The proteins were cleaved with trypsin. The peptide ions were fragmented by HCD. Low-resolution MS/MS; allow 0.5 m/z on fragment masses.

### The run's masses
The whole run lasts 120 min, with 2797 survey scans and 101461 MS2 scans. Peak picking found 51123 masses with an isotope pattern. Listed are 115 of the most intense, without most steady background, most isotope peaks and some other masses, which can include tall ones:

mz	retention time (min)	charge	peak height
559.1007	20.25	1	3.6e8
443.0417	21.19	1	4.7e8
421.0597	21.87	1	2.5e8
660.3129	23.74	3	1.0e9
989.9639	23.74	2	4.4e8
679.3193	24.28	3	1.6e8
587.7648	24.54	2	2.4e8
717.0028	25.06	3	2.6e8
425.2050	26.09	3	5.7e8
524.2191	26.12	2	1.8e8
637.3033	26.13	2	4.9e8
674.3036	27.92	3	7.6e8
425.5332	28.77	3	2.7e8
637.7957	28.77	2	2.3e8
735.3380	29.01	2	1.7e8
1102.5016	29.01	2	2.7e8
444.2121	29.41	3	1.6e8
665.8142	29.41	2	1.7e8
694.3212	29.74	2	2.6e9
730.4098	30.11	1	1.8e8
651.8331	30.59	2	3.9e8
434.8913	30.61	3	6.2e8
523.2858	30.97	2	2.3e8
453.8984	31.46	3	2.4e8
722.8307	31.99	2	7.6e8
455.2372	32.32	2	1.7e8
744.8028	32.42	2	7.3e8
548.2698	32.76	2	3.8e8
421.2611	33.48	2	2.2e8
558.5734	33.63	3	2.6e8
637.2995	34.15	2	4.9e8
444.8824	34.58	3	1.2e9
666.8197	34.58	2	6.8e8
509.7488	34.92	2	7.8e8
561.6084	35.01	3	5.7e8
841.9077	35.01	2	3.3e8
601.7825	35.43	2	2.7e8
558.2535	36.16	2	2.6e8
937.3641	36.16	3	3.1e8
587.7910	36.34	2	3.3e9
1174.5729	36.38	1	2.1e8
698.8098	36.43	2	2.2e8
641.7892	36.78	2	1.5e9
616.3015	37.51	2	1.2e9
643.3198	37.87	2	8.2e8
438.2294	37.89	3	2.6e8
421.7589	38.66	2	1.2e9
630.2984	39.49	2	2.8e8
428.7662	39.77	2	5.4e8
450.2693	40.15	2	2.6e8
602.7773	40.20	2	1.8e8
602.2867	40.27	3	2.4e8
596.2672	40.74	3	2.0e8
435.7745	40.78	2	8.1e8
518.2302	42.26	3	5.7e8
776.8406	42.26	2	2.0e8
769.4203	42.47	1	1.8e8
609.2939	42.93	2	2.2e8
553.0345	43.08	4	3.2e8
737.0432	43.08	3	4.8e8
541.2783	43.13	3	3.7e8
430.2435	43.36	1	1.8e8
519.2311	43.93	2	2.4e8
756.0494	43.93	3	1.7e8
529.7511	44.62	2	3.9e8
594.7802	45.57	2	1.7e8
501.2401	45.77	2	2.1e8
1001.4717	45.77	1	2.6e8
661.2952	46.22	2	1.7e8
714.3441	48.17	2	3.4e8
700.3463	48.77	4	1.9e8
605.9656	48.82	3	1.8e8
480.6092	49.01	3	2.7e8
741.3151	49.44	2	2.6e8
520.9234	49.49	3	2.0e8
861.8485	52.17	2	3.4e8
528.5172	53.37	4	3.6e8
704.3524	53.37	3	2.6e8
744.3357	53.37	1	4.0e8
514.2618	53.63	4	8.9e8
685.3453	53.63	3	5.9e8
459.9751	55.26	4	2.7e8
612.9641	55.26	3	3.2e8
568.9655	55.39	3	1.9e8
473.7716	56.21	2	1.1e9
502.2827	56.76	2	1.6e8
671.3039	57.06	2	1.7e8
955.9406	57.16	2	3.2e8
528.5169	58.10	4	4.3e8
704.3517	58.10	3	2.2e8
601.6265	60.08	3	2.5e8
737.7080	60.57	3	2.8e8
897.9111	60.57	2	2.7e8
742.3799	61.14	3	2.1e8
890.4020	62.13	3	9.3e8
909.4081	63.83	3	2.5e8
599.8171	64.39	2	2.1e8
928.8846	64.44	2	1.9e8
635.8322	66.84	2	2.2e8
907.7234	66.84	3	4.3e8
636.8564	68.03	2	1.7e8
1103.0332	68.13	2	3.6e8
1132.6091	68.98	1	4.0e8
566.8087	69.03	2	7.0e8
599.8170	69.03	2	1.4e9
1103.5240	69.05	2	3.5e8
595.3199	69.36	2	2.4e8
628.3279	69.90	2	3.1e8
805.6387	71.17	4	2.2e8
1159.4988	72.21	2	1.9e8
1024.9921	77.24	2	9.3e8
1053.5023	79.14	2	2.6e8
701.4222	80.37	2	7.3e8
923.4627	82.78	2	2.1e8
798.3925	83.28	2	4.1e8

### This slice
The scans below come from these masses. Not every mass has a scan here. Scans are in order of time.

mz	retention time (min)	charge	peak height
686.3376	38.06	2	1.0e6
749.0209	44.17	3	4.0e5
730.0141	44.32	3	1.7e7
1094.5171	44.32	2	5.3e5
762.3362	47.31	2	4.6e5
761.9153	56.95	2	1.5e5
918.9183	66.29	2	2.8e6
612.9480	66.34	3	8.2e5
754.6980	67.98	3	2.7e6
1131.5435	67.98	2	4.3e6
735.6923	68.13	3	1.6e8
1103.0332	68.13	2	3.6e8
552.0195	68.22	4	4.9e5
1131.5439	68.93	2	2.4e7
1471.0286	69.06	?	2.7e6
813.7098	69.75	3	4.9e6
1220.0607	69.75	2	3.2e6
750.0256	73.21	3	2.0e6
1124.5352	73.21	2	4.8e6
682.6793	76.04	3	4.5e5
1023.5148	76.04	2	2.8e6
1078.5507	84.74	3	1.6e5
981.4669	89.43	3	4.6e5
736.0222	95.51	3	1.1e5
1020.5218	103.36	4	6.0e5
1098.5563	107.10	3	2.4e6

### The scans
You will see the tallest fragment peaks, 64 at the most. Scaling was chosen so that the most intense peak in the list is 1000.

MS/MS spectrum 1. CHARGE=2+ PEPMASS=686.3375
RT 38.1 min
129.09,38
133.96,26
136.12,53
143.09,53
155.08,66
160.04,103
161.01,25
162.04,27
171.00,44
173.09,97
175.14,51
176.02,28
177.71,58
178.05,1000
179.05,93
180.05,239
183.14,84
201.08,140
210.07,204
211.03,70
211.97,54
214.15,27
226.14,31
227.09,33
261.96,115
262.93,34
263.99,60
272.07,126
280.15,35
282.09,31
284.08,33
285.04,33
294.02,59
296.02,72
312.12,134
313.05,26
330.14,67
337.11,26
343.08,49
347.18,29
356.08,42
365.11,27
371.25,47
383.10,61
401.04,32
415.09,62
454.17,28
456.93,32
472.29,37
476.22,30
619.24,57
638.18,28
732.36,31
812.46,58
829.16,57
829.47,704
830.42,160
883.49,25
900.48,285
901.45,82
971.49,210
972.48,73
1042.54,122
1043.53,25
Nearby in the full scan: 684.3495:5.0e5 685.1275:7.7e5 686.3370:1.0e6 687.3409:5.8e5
Sequence: EAEAAAPLC[+57.0215]VNAR
Confidence in the match: 99%
Fragment assignments: 173.09: a2+ | 175.14: y1+ | 183.14: b2-H2O+ | 201.08: b2+ | 312.12: b3-H2O+ | 330.14: b3+ | 343.08: y3-NH3+ | 383.10: b4-H2O+ | 454.17: b5-H2O+ | 472.29: b5+ | 619.24: y5+ | 732.36: y6+ | 812.46: y7-NH3+ | 829.47: y7+ | 830.42: y7+ isotope | 883.49: y8-NH3+ | 900.48: y8+ | 901.45: y8+ isotope | 971.49: y9+ | 972.48: y9+ isotope | 1042.54: y10+ | 1043.53: y10+ isotope

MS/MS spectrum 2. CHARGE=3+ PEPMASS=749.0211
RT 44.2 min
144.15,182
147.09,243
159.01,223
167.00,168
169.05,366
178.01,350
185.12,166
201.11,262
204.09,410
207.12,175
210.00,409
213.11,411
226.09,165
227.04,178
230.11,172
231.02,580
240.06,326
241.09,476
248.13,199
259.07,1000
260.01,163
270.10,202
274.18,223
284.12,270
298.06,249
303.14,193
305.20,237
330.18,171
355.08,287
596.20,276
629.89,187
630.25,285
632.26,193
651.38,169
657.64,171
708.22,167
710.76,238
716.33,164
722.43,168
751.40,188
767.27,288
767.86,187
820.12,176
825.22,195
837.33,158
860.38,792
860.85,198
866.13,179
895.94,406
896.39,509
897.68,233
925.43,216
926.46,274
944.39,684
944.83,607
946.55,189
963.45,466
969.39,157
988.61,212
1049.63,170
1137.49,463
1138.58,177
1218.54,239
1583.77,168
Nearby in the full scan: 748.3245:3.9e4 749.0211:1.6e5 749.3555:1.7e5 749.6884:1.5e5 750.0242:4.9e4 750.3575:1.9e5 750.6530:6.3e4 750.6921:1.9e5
Sequence: EEVPAADLSDRVPDTE[+57.0215]SETK
Confidence in the match: 35%
Also possible: EEVPAADLSDRVPDTESE[+57.0215]TK [35%]
Same sequence; the site is what is uncertain.
Fragment assignments (best match): 147.09: y1+ | 230.11: y2-H2O+ | 231.02: a2+ | 241.09: b2-H2O+ | 248.13: y2+ | 259.07: b2+ | 330.18: a3+ | 630.25: y17+++ | 632.26: y5-H2O+ | 710.76: y12++ | 751.40: y6+ | 767.27: y13++ | 825.22: y14++ or b8+ | 860.38: y15++ | 866.13: y7+ | 896.39: y16++ | 944.39: y17++ | 963.45: y8+ | 1049.63: y19-H2O++ or b19++ | 1218.54: y10+

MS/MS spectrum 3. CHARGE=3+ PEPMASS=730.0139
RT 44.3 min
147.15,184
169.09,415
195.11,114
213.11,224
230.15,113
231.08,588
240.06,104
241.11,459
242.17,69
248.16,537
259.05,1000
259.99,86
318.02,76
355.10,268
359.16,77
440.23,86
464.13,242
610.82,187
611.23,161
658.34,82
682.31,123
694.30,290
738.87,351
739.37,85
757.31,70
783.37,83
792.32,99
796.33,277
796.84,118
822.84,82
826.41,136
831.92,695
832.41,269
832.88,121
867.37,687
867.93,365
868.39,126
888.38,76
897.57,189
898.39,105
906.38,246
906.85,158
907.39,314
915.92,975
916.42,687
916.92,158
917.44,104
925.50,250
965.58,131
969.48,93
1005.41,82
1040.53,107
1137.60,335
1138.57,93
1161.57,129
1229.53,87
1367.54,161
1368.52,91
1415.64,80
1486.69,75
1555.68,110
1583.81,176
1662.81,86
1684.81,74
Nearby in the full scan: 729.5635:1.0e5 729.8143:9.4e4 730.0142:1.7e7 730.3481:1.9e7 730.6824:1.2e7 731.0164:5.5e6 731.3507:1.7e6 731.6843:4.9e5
Sequence: EEVPAADLSDRVPDTESETK
Confidence in the match: 99%
Fragment assignments: 147.15: y1+ | 230.15: y2-H2O+ | 231.08: a2+ | 241.11: b2-H2O+ | 248.16: y2+ | 259.05: b2+ | 359.16: y3-H2O+ | 464.13: y4+ | 611.23: y17+++ | 682.31: y12++ | 694.30: y6+ | 738.87: y13++ | 792.32: y7-NH3+ | 796.33: y14++ | 822.84: y15-H2O++ | 831.92: y15++ | 867.37: y16++ | 888.38: y8-H2O+ | 897.57: b17-H2O++ | 906.38: y8+ | 906.85: b17++ or y17-H2O++ | 915.92: y17++ | 965.58: y18++ | 1005.41: y9+ | 1161.57: y10+ | 1662.81: y15+

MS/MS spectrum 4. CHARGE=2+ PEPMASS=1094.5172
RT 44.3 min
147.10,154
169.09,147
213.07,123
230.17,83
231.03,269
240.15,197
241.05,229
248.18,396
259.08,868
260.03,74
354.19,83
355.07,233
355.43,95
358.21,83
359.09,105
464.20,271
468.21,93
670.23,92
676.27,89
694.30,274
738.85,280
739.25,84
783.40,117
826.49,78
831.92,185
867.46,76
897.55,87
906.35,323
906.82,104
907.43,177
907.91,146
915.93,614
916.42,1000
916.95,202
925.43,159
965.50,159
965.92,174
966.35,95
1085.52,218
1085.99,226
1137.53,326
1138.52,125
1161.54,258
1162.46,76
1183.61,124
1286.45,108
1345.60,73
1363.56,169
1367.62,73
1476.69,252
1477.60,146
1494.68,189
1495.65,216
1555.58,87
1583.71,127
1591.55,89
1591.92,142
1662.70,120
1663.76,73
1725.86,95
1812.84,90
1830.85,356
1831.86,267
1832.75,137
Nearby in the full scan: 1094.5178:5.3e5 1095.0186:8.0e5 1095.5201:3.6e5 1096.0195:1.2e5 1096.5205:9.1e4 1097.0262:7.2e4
The same neutral mass as scan 3, in a different charge state and at about the same time. Shared peaks include scan 3's y2+, y4+, y8+, y10+, y15+, y15++, y16++ and y18++.
Sequence: EEVPAADLSDRVPDTESETK
Confidence in the match: 99%
Fragment assignments: 147.10: y1+ | 230.17: y2-H2O+ | 231.03: a2+ | 241.05: b2-H2O+ | 248.18: y2+ | 259.08: b2+ | 358.21: b3+ | 359.09: y3-H2O+ | 464.20: y4+ | 676.27: y6-H2O+ | 694.30: y6+ or b7-H2O+ | 738.85: y13++ or b14-H2O++ | 831.92: y15++ | 867.46: y16++ | 906.35: y8+ | 916.42: y17++ | 965.92: y18++ | 1085.52: precursor-H2O++ | 1161.54: y10+ | 1162.46: y10+ isotope | 1183.61: b11+ | 1345.60: y12-H2O+ | 1363.56: y12+ | 1476.69: y13+ | 1477.60: y13+ isotope | 1494.68: b14+ | 1495.65: b14+ isotope | 1662.70: y15+ | 1663.76: y15+ isotope | 1812.84: y17-H2O+ | 1830.85: y17+ | 1831.86: y17+ isotope

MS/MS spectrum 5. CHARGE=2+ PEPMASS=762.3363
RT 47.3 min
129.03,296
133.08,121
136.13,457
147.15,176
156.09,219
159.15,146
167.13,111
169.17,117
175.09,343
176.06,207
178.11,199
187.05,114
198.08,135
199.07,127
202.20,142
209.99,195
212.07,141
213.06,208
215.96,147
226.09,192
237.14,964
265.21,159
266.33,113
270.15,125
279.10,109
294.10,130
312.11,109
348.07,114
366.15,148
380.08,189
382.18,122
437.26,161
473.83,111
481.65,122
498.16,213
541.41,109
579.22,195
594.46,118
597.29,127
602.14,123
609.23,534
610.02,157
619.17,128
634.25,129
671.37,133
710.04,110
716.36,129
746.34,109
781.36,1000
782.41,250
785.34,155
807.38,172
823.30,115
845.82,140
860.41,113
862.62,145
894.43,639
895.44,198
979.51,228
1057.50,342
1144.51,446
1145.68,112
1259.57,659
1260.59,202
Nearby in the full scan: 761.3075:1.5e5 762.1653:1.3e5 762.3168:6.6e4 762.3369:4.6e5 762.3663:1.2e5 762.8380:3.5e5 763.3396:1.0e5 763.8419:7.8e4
Sequence: TYDSYLGDD[+57.0215]YVR
Confidence in the match: 70%
Fragment assignments: 136.13: immonium Y | 175.09: y1+ | 237.14: a2+ | 265.21: b2+ | 380.08: b3+ | 437.26: y3+ | 602.14: a5+ | 609.23: y4+ | 781.36: y6+ | 782.41: y6+ isotope | 894.43: y7+ | 895.44: y7+ isotope | 1057.50: y8+ | 1144.51: y9+ | 1145.68: y9+ isotope | 1259.57: y10+ | 1260.59: y10+ isotope

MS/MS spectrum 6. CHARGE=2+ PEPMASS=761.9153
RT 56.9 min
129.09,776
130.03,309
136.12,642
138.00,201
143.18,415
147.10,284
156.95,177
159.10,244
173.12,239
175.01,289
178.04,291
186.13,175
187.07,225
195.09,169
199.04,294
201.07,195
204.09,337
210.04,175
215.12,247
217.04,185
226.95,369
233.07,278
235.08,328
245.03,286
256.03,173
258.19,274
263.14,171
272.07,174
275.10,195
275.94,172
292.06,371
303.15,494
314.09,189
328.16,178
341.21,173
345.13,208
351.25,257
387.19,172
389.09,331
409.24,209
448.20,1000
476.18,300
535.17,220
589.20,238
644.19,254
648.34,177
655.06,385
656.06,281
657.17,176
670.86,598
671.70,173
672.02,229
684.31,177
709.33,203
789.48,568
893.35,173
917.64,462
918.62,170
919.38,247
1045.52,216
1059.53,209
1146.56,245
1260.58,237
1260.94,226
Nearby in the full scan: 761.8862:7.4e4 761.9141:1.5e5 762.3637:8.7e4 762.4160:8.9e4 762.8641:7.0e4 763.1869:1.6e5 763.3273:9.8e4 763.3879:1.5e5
Sequence: YVNTQGASLLTLSR
Confidence in the match: 99%
Fragment assignments: 175.01: y1+ | 235.08: a2+ | 245.03: b2-H2O+ or y2-NH3+ | 263.14: b2+ | 476.18: y4+ | 589.20: b5-NH3+ or y5+ | 684.31: y6-H2O+ | 789.48: y7+ | 917.64: y9+ | 918.62: y9+ isotope | 1045.52: y10+ | 1146.56: y11+ | 1260.58: y12+

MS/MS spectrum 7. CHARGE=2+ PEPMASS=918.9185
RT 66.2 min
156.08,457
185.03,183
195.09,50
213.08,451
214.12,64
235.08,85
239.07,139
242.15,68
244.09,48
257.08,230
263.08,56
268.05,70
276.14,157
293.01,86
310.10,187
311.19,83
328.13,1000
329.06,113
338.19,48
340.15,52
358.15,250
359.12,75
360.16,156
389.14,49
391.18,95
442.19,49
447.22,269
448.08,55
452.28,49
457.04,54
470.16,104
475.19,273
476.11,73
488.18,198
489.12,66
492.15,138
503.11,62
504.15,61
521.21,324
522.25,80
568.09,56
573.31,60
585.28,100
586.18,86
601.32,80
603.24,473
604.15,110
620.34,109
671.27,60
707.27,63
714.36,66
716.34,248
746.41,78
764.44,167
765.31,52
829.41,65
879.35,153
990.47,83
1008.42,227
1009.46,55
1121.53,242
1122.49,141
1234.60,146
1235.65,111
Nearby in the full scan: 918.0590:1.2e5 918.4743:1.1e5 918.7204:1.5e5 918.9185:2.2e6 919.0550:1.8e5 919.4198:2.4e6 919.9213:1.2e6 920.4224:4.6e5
Sequence: DPDFQILEDGSVYTTH
Confidence in the match: 99%
Fragment assignments: 156.08: y1+ | 185.03: a2+ | 195.09: b2-H2O+ | 213.08: b2+ | 239.07: y2-H2O+ | 257.08: y2+ | 310.10: b3-H2O+ | 328.13: b3+ | 340.15: y3-H2O+ | 358.15: y3+ | 359.12: y3+ isotope | 447.22: a4+ | 457.04: b4-H2O+ | 475.19: b4+ | 476.11: b4+ isotope | 521.21: y4+ | 522.25: y4+ isotope | 585.28: b5-H2O+ | 603.24: b5+ | 604.15: b5+ isotope | 620.34: y5+ | 707.27: y6+ | 716.34: b6+ | 764.44: y7+ | 765.31: y7+ isotope | 829.41: b7+ | 879.35: y8+ | 990.47: y9-H2O+ | 1008.42: y9+ | 1009.46: y9+ isotope | 1121.53: y10+ | 1122.49: y10+ isotope | 1234.60: y11+ | 1235.65: y11+ isotope

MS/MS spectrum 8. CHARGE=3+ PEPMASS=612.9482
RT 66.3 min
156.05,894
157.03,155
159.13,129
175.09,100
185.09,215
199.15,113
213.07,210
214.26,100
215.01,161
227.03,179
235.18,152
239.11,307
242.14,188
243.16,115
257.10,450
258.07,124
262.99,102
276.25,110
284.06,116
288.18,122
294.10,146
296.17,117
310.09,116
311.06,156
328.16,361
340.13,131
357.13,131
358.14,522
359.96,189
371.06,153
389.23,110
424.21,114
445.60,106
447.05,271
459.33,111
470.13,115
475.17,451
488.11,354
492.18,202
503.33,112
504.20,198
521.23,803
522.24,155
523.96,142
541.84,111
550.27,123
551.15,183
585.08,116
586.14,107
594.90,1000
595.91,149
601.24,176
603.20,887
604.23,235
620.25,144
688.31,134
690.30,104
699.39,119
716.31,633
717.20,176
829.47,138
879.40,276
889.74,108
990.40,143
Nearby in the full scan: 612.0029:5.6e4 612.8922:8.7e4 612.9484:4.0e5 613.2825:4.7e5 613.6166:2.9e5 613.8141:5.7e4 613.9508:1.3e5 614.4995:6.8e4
The same neutral mass as scan 7, in a different charge state and at about the same time. The peaks in common include scan 7's b6+, b7+, y1+, y2+, y3+, y4+, y5+ and y8+.
Sequence: DPDFQILEDGSVYTTH
Confidence in the match: 99%
Fragment assignments: 156.05: y1+ | 185.09: a2+ | 213.07: b2+ | 239.11: y2-H2O+ | 257.10: y2+ | 310.09: b3-H2O+ | 328.16: b3+ | 340.13: y3-H2O+ | 358.14: y3+ | 475.17: b4+ | 521.23: y4+ | 522.24: y4+ isotope | 603.20: b5+ | 604.23: b5+ isotope | 620.25: y5+ | 688.31: a6+ | 716.31: b6+ | 717.20: b6+ isotope | 829.47: b7+ | 879.40: y8+

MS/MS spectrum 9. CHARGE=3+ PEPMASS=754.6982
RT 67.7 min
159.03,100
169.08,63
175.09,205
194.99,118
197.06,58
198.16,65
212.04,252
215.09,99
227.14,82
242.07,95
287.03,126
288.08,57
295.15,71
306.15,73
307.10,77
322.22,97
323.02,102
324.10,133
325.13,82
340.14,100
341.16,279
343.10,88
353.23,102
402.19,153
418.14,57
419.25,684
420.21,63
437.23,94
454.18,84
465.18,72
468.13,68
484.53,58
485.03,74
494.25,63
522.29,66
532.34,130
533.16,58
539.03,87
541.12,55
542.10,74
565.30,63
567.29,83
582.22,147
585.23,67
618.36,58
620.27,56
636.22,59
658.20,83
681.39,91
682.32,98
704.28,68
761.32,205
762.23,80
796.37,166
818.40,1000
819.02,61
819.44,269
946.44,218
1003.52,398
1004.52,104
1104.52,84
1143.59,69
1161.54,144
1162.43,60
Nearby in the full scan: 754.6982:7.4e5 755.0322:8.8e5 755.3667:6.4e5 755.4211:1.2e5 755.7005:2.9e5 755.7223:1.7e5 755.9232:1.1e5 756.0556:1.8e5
Sequence: NPELQVDFGTGTGQGGD[+57.0215]IPFR
Confidence in the match: 75%
Fragment assignments: 175.09: y1+ | 194.99: b2-NH3+ | 212.04: b2+ | 322.22: y2+ | 323.02: b3-H2O+ | 324.10: b3-NH3+ | 341.16: b3+ | 402.19: y3-NH3+ | 419.25: y3+ | 420.21: y3+ isotope | 437.23: b4-NH3+ | 454.18: b4+ | 532.34: y4+ | 533.16: y4+ isotope | 565.30: b5-NH3+ | 582.22: b5+ | 681.39: b6+ | 704.28: y5+ | 761.32: y6+ | 762.23: y6+ isotope | 796.37: b7+ | 818.40: y7+ | 946.44: y8+ | 1003.52: y9+ | 1004.52: y9+ isotope | 1104.52: y10+ | 1143.59: y11-H2O+ | 1161.54: y11+ | 1162.43: y11+ isotope

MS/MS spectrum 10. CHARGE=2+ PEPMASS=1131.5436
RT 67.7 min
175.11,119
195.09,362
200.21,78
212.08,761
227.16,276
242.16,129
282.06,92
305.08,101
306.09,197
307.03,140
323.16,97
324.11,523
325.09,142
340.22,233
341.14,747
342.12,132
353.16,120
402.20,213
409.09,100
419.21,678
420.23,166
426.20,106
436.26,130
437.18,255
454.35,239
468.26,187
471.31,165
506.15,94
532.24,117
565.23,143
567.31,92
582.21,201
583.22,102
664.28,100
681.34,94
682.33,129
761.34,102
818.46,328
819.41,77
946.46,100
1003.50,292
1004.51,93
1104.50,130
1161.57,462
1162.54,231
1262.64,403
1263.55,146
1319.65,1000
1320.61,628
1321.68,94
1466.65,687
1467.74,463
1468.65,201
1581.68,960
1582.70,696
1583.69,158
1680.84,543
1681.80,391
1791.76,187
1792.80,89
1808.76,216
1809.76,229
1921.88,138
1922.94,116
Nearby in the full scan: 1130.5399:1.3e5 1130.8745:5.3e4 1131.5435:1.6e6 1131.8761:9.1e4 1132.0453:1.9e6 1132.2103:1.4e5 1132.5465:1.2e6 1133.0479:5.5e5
Sequence: NPELQVDFGTGTGQGGD[+57.0215]IPFR
Confidence in the match: 75%
Fragment assignments: 175.11: y1+ | 195.09: b2-NH3+ | 212.08: b2+ | 305.08: y2-NH3+ | 323.16: b3-H2O+ | 324.11: b3-NH3+ | 341.14: b3+ | 402.20: y3-NH3+ | 419.21: y3+ | 420.23: y3+ isotope | 426.20: a4+ | 436.26: b4-H2O+ | 437.18: b4-NH3+ | 454.35: b4+ | 532.24: y4+ | 565.23: b5-NH3+ | 582.21: b5+ | 583.22: b5+ isotope | 664.28: b6-NH3+ | 681.34: b6+ | 761.34: y6+ | 818.46: y7+ | 819.41: y7+ isotope | 946.46: y8+ | 1003.50: y9+ | 1004.51: y9+ isotope | 1104.50: y10+ | 1161.57: y11+ | 1162.54: y11+ isotope | 1262.64: y12+ | 1263.55: y12+ isotope | 1319.65: y13+ | 1320.61: y13+ isotope | 1466.65: y14+ | 1467.74: y14+ isotope | 1581.68: y15+ | 1582.70: y15+ isotope | 1680.84: y16+ | 1681.80: y16+ isotope | 1791.76: y17-NH3+ | 1792.80: y17-NH3+ isotope | 1808.76: y17+ | 1809.76: y17+ isotope | 1921.88: y18+

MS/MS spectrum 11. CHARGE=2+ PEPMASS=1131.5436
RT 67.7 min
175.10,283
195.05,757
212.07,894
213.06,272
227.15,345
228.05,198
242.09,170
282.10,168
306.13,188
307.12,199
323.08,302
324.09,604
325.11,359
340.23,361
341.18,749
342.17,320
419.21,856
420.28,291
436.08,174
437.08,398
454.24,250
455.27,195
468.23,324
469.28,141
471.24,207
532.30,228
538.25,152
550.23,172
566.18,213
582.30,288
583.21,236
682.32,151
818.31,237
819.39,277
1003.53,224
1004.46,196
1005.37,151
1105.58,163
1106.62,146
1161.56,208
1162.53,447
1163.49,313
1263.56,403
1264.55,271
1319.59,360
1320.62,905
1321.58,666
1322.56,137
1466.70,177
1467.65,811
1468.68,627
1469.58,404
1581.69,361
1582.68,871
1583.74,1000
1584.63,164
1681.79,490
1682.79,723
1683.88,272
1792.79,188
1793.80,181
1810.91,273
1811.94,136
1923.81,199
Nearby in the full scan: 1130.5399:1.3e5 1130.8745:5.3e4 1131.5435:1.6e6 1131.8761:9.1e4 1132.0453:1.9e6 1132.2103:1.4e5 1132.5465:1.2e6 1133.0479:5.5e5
Sequence: NPELQVDFGTGTGQGGD[+57.0215]IPFR
Confidence in the match: 75%
Fragment assignments: 175.10: y1+ | 195.05: b2-NH3+ | 212.07: b2+ | 323.08: b3-H2O+ | 324.09: b3-NH3+ | 341.18: b3+ | 419.21: y3+ | 420.28: y3+ isotope | 436.08: b4-H2O+ | 437.08: b4-NH3+ | 454.24: b4+ | 532.30: y4+ | 582.30: b5+ | 818.31: y7+ | 1003.53: y9+ | 1161.56: y11+ | 1319.59: y13+ | 1466.70: y14+ | 1581.69: y15+ | 1923.81: b19-NH3+

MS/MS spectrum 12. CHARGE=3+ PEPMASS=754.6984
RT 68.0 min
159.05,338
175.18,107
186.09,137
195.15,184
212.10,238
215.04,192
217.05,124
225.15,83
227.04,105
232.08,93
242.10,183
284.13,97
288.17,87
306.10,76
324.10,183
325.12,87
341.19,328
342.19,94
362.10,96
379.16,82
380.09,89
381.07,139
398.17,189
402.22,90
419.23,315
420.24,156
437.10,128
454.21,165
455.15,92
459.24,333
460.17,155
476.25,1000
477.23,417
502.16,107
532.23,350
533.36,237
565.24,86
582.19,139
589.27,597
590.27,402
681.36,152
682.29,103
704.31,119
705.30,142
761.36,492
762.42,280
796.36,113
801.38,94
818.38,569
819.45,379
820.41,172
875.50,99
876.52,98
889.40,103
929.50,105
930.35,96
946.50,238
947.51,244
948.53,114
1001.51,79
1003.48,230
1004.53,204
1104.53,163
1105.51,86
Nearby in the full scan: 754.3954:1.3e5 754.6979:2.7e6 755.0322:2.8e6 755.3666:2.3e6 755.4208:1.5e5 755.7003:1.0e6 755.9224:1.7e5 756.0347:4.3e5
Sequence: NPELQVDFGTGTGQGGD[+57.0215]IPFR
Confidence in the match: 30%
Fragment assignments: 175.18: y1+ | 212.10: b2+ | 324.10: b3-NH3+ | 341.19: b3+ | 402.22: y3-NH3+ | 419.23: y3+ | 454.21: b4+ | 532.23: y4+ | 565.24: b5-NH3+ | 582.19: b5+ | 681.36: b6+ | 704.31: y5+ | 761.36: y6+ | 762.42: y6+ isotope | 796.36: b7+ | 801.38: y7-NH3+ | 818.38: y7+ | 819.45: y7+ isotope | 946.50: y8+ | 1003.48: y9+ | 1104.53: y10+ | 1105.51: y10+ isotope

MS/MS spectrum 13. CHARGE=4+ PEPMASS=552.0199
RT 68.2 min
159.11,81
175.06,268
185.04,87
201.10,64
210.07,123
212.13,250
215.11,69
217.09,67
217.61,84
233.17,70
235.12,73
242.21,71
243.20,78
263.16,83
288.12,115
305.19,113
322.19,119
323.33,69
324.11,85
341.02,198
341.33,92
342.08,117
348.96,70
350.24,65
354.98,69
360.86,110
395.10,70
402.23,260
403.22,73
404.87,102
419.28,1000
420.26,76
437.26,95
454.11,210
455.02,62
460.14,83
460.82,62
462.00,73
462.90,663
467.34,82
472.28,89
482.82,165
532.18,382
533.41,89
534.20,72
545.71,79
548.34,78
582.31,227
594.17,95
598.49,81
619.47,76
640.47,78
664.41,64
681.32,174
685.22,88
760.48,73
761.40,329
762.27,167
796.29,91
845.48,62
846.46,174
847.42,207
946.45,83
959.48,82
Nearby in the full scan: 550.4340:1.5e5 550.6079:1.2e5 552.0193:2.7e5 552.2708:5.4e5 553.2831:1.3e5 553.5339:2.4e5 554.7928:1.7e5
Sequence: NPELQVDFGTGTGQGGDIPFR
Confidence in the match: 99%
Fragment assignments: 175.06: y1+ | 212.13: b2+ | 305.19: y2-NH3+ | 322.19: y2+ | 324.11: b3-NH3+ or y5++ | 402.23: y3-NH3+ | 403.22: y3-NH3+ isotope | 419.28: y3+ | 420.26: y3+ isotope | 454.11: b4+ | 455.02: b4+ isotope | 532.18: y4+ | 582.31: b5+ | 664.41: b6-NH3+ | 681.32: b6+ | 761.40: y7+ | 762.27: y7+ isotope | 796.29: b7+ | 946.45: y9+

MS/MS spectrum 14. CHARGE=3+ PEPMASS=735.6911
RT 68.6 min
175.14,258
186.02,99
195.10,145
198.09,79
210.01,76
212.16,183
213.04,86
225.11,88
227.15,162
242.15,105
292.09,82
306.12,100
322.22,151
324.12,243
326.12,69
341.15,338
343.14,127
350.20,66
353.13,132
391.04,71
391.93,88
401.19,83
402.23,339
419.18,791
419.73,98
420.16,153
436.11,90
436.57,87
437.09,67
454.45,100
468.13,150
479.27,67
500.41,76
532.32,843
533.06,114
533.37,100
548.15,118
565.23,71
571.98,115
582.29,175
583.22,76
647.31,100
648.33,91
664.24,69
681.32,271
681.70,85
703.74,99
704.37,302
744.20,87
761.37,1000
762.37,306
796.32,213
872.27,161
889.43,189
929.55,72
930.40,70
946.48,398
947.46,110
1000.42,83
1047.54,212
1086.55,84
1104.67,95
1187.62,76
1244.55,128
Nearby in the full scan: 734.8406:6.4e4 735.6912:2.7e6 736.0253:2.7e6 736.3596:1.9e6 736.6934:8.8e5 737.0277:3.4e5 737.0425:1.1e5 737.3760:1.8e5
Same neutral mass as scan 13, at another charge and at about the same time. Recurring here: that scan's b6+, b7+, y1+, y2+, y3+, y4+, y7+ and y9+.
Sequence: NPELQVDFGTGTGQGGDIPFR
Confidence in the match: 99%
Fragment assignments: 175.14: y1+ | 195.10: b2-NH3+ | 210.01: y3++ | 212.16: b2+ | 322.22: y2+ | 324.12: b3-NH3+ or y5++ | 341.15: b3+ | 401.19: y3-H2O+ | 402.23: y3-NH3+ | 419.18: y3+ | 532.32: y4+ | 565.23: b5-NH3+ | 582.29: b5+ | 583.22: b5+ isotope | 647.31: y5+ | 664.24: b6-NH3+ | 681.32: b6+ | 704.37: y6+ | 761.37: y7+ | 762.37: y7+ isotope | 796.32: b7+ | 889.43: y8+ | 929.55: y9-NH3+ | 946.48: y9+ | 947.46: y9+ isotope | 1000.42: b9+ | 1047.54: y10+ | 1086.55: y11-H2O+ | 1104.67: y11+ | 1187.62: y12-H2O+

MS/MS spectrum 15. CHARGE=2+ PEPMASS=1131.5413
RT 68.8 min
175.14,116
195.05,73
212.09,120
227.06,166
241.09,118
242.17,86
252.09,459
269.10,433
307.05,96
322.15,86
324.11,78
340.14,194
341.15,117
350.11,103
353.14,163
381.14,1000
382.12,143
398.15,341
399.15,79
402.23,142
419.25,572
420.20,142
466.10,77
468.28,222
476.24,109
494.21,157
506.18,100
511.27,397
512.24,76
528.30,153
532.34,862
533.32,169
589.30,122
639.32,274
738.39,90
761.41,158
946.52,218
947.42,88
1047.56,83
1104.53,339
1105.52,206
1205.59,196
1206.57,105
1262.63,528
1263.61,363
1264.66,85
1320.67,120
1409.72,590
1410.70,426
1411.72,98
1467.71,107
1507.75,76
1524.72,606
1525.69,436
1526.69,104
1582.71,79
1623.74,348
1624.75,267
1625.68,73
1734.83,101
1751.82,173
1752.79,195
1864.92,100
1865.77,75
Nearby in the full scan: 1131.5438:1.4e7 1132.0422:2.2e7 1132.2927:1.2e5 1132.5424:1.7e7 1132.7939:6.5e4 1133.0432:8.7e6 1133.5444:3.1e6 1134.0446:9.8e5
Compared with scan 14, this peptide measures about 57.02 Da heavier. Shared peaks include scan 14's y1+, y2+, y3+, y4+, y7+, y9+, y10+ and y11+. Shifted by that mass: that scan's b2+ to 269.10, b3+ to 398.15, b5+ to 639.32, b6+ to 738.39.
Sequence: [+57.0215]-NPELQVDFGTGTGQGGDIPFR
Confidence in the match: 50%
Also possible: NPE[+57.0215]LQVDFGTGTGQGGDIPFR [10%]
Same sequence; the site is what is uncertain.
Fragment assignments (best match): 175.14: y1+ | 241.09: a2+ | 252.09: b2-NH3+ | 269.10: b2+ | 322.15: y2+ | 381.14: b3-NH3+ | 382.12: b3-NH3+ isotope | 398.15: b3+ | 399.15: b3+ isotope | 402.23: y3-NH3+ | 419.25: y3+ | 420.20: y3+ isotope | 494.21: b4-NH3+ | 511.27: b4+ | 512.24: b4+ isotope | 532.34: y4+ | 533.32: y4+ isotope | 639.32: b5+ | 738.39: b6+ | 761.41: y7+ | 946.52: y9+ | 947.42: y9+ isotope | 1047.56: y10+ | 1104.53: y11+ | 1105.52: y11+ isotope | 1205.59: y12+ | 1206.57: y12+ isotope | 1262.63: y13+ | 1263.61: y13+ isotope | 1409.72: y14+ | 1410.70: y14+ isotope | 1507.75: y15-NH3+ | 1524.72: y15+ | 1525.69: y15+ isotope | 1623.74: y16+ | 1624.75: y16+ isotope | 1734.83: y17-NH3+ | 1751.82: y17+ | 1752.79: y17+ isotope | 1864.92: y18+ | 1865.77: y18+ isotope

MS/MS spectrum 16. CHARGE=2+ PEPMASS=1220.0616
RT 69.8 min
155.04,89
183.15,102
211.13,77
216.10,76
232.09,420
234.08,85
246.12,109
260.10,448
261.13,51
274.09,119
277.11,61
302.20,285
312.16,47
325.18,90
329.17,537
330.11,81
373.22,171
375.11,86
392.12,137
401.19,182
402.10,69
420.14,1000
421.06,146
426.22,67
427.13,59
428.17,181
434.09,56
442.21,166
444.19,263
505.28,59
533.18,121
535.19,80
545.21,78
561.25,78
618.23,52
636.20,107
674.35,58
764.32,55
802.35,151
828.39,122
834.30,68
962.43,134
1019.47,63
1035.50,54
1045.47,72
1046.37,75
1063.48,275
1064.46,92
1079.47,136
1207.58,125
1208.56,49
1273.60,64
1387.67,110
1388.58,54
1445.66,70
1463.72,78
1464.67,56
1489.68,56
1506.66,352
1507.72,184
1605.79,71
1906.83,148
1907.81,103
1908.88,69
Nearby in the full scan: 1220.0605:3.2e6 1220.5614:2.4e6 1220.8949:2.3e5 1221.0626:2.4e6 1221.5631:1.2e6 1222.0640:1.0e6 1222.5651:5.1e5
Sequence: C[+57.0215]VC[+57.0215]LPGFVPSDKPNYC[+57.0215]TPLNT
Confidence in the match: 99%
Fragment assignments: 216.10: y2-H2O+ | 232.09: a2+ | 234.08: y2+ | 260.10: b2+ | 329.17: y3-H2O+ | 392.12: a3+ | 420.14: b3+ | 421.06: b3+ isotope | 426.22: y4-H2O+ | 444.19: y4+ | 505.28: a4+ | 533.18: b4+ | 545.21: y5+ | 834.30: b7+ | 1079.47: y9+ | 1207.58: y10+ | 1208.56: y10+ isotope | 1489.68: y13-NH3+ | 1506.66: y13+ | 1507.72: y13+ isotope | 1605.79: y14+ | 1906.83: y17+ | 1907.81: y17+ isotope

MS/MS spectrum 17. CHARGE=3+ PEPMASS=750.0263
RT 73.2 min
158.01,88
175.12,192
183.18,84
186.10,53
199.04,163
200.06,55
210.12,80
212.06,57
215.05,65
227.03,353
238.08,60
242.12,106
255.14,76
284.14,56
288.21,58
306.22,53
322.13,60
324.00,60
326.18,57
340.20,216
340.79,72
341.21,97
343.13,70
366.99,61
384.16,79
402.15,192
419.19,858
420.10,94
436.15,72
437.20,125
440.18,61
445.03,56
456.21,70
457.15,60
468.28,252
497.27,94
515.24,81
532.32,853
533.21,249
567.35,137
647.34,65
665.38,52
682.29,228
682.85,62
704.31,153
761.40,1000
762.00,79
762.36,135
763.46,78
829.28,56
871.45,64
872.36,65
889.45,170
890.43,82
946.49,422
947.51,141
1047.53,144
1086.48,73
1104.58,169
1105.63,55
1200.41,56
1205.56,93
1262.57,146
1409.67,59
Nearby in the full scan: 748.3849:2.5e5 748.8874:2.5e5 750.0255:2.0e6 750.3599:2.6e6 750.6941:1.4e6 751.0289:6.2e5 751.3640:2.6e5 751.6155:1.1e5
Compared with scan 14, this peptide measures about 43.01 Da heavier. Recurring here: that scan's y4+, y5+, y6+, y7+, y8+, y9+, y10+ and y11+. Moved by the same mass: that scan's b2+ to 255.14, b3+ to 384.16.
Sequence: [+43.0058]-NPELQVDFGTGTGQGGDIPFR
Confidence in the match: 85%
Fragment assignments: 158.01: b1+ | 175.12: y1+ | 210.12: y3++ | 227.03: a2+ | 238.08: b2-NH3+ | 255.14: b2+ | 322.13: y2+ | 384.16: b3+ | 402.15: y3-NH3+ | 419.19: y3+ | 420.10: y3+ isotope | 497.27: b4+ | 515.24: y10-H2O++ or y4-NH3+ | 532.32: y4+ | 533.21: y4+ isotope | 647.34: y5+ | 704.31: y6+ | 761.40: y7+ | 871.45: y8-H2O+ | 872.36: y8-NH3+ | 889.45: y8+ | 890.43: y8+ isotope | 946.49: y9+ | 947.51: y9+ isotope | 1047.53: y10+ | 1104.58: y11+ | 1105.63: y11+ isotope | 1205.56: y12+ | 1262.57: y13+ | 1409.67: y14+

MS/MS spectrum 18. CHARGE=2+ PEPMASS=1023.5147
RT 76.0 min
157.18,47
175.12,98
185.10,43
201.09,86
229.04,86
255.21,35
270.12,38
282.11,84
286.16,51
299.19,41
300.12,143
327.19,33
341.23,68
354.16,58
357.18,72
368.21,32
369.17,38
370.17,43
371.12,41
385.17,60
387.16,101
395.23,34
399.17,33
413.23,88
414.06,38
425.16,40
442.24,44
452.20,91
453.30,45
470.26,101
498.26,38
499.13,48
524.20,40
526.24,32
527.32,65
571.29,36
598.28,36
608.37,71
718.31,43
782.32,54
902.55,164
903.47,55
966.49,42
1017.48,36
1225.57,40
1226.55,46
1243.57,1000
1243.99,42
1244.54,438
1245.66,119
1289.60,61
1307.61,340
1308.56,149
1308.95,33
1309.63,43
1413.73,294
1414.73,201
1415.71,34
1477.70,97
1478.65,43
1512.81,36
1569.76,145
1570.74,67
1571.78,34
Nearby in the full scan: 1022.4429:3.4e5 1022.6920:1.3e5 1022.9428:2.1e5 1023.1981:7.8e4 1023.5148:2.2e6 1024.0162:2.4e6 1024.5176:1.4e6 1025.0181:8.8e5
Sequence: EVALGVGIPEDAIFTM[+15.9949]PDR
Confidence in the match: 99%
Fragment assignments: 157.18: y1-H2O+ | 175.12: y1+ | 201.09: a2+ | 229.04: b2+ | 282.11: b3-H2O+ | 300.12: b3+ | 369.17: y3-H2O+ | 370.17: y3-NH3+ | 385.17: a4+ | 387.16: y3+ | 395.23: b4-H2O+ | 413.23: b4+ | 442.24: a5+ | 452.20: b5-H2O+ | 470.26: b5+ | 598.28: a7+ | 608.37: b7-H2O+ | 782.32: y6+ | 966.49: y8+ | 1289.60: y11-H2O+ | 1307.61: y11+ | 1308.56: y11+ isotope | 1477.70: y13+ | 1478.65: y13+ isotope | 1512.81: b15+

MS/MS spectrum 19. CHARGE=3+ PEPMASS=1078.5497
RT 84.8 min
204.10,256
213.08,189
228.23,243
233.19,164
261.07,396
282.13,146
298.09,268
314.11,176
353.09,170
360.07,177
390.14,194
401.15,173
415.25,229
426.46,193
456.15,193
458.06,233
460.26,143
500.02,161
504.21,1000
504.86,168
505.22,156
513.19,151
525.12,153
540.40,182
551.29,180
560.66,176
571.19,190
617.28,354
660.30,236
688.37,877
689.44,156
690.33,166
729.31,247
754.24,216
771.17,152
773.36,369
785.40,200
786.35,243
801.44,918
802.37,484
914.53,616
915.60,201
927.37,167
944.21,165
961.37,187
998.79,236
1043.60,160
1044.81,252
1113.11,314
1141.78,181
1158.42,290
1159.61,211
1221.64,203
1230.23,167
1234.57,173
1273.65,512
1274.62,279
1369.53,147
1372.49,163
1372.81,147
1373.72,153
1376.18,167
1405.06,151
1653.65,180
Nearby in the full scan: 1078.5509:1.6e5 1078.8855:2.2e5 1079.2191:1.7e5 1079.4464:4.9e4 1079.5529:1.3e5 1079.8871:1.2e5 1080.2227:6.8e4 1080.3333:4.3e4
Sequence: IFVASVEAGSPAEFSQLQVDDEIIAINNTR
Confidence in the match: 90%
Fragment assignments: 233.19: a2+ | 261.07: b2+ | 360.07: b3+ | 390.14: y3+ | 401.15: y7++ | 504.21: y4+ | 617.28: y5+ or b6+ | 688.37: y6+ | 689.44: y6+ isotope | 801.44: y7+ | 802.37: y7+ isotope | 914.53: y8+ | 915.60: y8+ isotope | 961.37: b10+ | 1043.60: y9+ | 1273.65: y11+ or b24++ | 1372.81: y12+ | 1373.72: y12+ isotope

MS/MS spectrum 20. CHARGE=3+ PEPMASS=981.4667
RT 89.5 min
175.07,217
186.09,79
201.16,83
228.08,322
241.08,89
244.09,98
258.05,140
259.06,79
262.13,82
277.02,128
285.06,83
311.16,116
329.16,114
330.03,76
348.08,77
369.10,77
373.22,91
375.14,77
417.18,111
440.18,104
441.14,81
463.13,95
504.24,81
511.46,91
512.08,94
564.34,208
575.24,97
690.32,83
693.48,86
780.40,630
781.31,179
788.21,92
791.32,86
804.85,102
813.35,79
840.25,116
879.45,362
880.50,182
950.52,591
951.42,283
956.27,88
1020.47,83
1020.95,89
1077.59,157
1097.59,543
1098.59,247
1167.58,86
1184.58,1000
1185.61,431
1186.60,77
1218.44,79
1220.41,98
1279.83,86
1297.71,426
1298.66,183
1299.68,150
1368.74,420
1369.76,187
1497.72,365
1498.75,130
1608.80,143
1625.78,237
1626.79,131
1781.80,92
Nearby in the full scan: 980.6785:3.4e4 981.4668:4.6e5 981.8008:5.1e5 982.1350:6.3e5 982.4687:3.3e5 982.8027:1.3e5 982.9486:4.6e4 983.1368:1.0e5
Sequence: GGLM[+15.9949]EADVNEEGVQEALSFAVSEFNKR
Confidence in the match: 99%
Fragment assignments: 175.07: y1+ | 228.08: b3+ | 375.14: b4+ | 417.18: y3+ | 504.24: b5+ | 564.34: y4+ | 575.24: b6+ | 690.32: b7+ | 693.48: y5+ | 780.40: y6+ | 781.31: y6+ isotope | 788.21: b15++ | 813.35: y14++ | 879.45: y7+ | 880.50: y7+ isotope | 950.52: y8+ | 951.42: y8+ isotope | 956.27: y17++ | 1020.95: y18++ | 1077.59: y19++ | 1097.59: y9+ | 1098.59: y9+ isotope | 1167.58: y10-NH3+ | 1184.58: y10+ | 1185.61: y10+ isotope | 1218.44: b12+ | 1220.41: y22++ | 1297.71: y11+ | 1298.66: y11+ isotope | 1368.74: y12+ | 1369.76: y12+ isotope | 1497.72: y13+ | 1498.75: y13+ isotope | 1608.80: y14-NH3+ | 1625.78: y14+ | 1626.79: y14+ isotope | 1781.80: y16+

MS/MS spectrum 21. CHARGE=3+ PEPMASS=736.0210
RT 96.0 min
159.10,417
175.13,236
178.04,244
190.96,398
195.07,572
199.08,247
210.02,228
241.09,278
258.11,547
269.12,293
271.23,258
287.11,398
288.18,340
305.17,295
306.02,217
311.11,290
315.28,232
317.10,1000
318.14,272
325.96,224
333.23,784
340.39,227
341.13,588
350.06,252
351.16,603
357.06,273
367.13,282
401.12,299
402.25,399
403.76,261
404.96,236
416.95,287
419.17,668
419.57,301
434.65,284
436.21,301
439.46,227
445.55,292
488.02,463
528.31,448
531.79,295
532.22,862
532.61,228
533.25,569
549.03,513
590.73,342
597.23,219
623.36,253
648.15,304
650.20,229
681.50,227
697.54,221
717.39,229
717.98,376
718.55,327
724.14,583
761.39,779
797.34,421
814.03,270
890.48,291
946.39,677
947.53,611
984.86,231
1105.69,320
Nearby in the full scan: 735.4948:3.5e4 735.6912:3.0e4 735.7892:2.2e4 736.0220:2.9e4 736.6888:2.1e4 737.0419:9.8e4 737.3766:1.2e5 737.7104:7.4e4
Sequence: NPELQVDFGTGTGEGGDIPFR
Confidence in the match: 85%
Fragment assignments: 175.13: y1+ | 210.02: y3++ | 305.17: y2-NH3+ | 341.13: b3+ | 401.12: y3-H2O+ | 419.17: y3+ | 436.21: b4-H2O+ | 532.22: y4+ | 681.50: b6+ | 761.39: y7+ | 890.48: y8+ | 1105.69: y11+

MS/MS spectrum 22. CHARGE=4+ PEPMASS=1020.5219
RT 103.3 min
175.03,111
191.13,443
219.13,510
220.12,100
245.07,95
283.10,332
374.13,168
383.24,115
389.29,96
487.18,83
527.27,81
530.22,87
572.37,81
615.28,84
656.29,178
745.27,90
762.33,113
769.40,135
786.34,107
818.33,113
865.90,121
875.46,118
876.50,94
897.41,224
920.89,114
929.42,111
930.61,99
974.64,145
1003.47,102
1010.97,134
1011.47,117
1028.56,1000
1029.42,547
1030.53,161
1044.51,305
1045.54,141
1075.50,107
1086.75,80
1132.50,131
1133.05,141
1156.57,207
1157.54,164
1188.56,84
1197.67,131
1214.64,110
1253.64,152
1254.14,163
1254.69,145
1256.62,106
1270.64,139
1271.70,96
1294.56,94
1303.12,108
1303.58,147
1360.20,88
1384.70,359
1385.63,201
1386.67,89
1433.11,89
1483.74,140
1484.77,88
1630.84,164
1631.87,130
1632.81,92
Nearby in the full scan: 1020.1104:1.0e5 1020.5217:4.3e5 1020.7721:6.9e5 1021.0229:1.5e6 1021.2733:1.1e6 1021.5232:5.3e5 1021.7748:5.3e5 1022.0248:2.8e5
Sequence: AFVPGQPFELQFLVLENEYQVFVNNKPIC[+57.0215]QFAHR
Confidence in the match: 99%
Fragment assignments: 175.03: y1+ | 191.13: a2+ | 219.13: b2+ | 383.24: y3+ | 530.22: y4+ | 572.37: a6+ | 818.33: y6+ | 1011.47: y8-NH3+ | 1028.56: y8+ | 1029.42: y8+ isotope | 1075.50: y17++ | 1086.75: b10+ | 1133.05: y18++ | 1156.57: y9+ | 1157.54: y9+ isotope | 1214.64: b11+ | 1253.64: y20++ or y10-NH3+ | 1270.64: y10+ | 1271.70: y10+ isotope | 1303.58: y21++ | 1384.70: y11+ | 1385.63: y11+ isotope | 1433.11: y23++ | 1483.74: y12+ | 1484.77: y12+ isotope | 1630.84: y13+ | 1631.87: y13+ isotope

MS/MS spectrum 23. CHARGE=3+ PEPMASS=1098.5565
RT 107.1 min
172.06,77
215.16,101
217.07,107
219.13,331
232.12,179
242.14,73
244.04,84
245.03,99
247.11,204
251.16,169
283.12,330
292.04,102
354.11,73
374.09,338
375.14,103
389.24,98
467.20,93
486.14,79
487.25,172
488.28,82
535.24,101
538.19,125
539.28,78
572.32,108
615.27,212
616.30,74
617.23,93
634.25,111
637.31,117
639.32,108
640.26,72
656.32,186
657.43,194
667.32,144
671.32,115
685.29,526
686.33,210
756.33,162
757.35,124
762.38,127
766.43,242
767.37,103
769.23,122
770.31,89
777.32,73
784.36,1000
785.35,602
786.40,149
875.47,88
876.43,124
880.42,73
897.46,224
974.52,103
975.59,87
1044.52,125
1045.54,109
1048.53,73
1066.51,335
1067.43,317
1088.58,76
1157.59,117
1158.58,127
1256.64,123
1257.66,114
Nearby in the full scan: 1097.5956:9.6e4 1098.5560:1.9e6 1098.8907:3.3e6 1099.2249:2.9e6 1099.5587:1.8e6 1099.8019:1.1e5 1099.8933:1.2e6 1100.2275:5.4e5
Sequence: LHTDAFVPGQPFELQFLVLENEYQVFVN
Confidence in the match: 90%
Fragment assignments: 232.12: y2+ | 251.16: b2+ | 467.20: b4+ | 538.19: b5+ | 667.32: b6-H2O+ | 685.29: b6+ | 686.33: b6+ isotope | 756.33: a7+ | 766.43: b7-H2O+ | 767.37: b7-H2O+ isotope | 769.23: y6+ | 777.32: b14++ | 784.36: b7+ | 785.35: b7+ isotope | 880.42: y7-H2O+ | 1048.53: b10-H2O+ | 1066.51: b10+

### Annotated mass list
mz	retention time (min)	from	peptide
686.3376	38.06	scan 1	EAEAAAPLC[+57.0215]VNAR
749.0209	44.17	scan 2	EEVPAADLSDRVPDTE[+57.0215]SETK (only a guess)
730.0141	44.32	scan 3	EEVPAADLSDRVPDTESETK
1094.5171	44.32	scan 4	EEVPAADLSDRVPDTESETK
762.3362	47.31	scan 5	TYDSYLGDD[+57.0215]YVR (uncertain)
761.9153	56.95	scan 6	YVNTQGASLLTLSR
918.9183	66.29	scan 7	DPDFQILEDGSVYTTH
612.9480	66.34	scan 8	DPDFQILEDGSVYTTH
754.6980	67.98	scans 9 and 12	NPELQVDFGTGTGQGGD[+57.0215]IPFR (uncertain)
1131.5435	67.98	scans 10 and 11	NPELQVDFGTGTGQGGD[+57.0215]IPFR (uncertain)
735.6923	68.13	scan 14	NPELQVDFGTGTGQGGDIPFR
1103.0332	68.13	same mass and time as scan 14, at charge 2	NPELQVDFGTGTGQGGDIPFR
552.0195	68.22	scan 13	NPELQVDFGTGTGQGGDIPFR
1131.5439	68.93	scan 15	[+57.0215]-NPELQVDFGTGTGQGGDIPFR (uncertain)
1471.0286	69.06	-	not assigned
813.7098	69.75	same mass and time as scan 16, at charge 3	C[+57.0215]VC[+57.0215]LPGFVPSDKPNYC[+57.0215]TPLNT
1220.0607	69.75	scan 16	C[+57.0215]VC[+57.0215]LPGFVPSDKPNYC[+57.0215]TPLNT
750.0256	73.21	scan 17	[+43.0058]-NPELQVDFGTGTGQGGDIPFR
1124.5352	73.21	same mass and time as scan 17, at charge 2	[+43.0058]-NPELQVDFGTGTGQGGDIPFR
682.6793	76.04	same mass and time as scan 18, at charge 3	EVALGVGIPEDAIFTM[+15.9949]PDR
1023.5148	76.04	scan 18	EVALGVGIPEDAIFTM[+15.9949]PDR
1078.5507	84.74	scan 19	IFVASVEAGSPAEFSQLQVDDEIIAINNTR
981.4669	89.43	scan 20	GGLM[+15.9949]EADVNEEGVQEALSFAVSEFNKR
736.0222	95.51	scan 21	NPELQVDFGTGTGEGGDIPFR
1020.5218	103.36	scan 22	AFVPGQPFELQFLVLENEYQVFVNNKPIC[+57.0215]QFAHR
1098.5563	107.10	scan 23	LHTDAFVPGQPFELQFLVLENEYQVFVN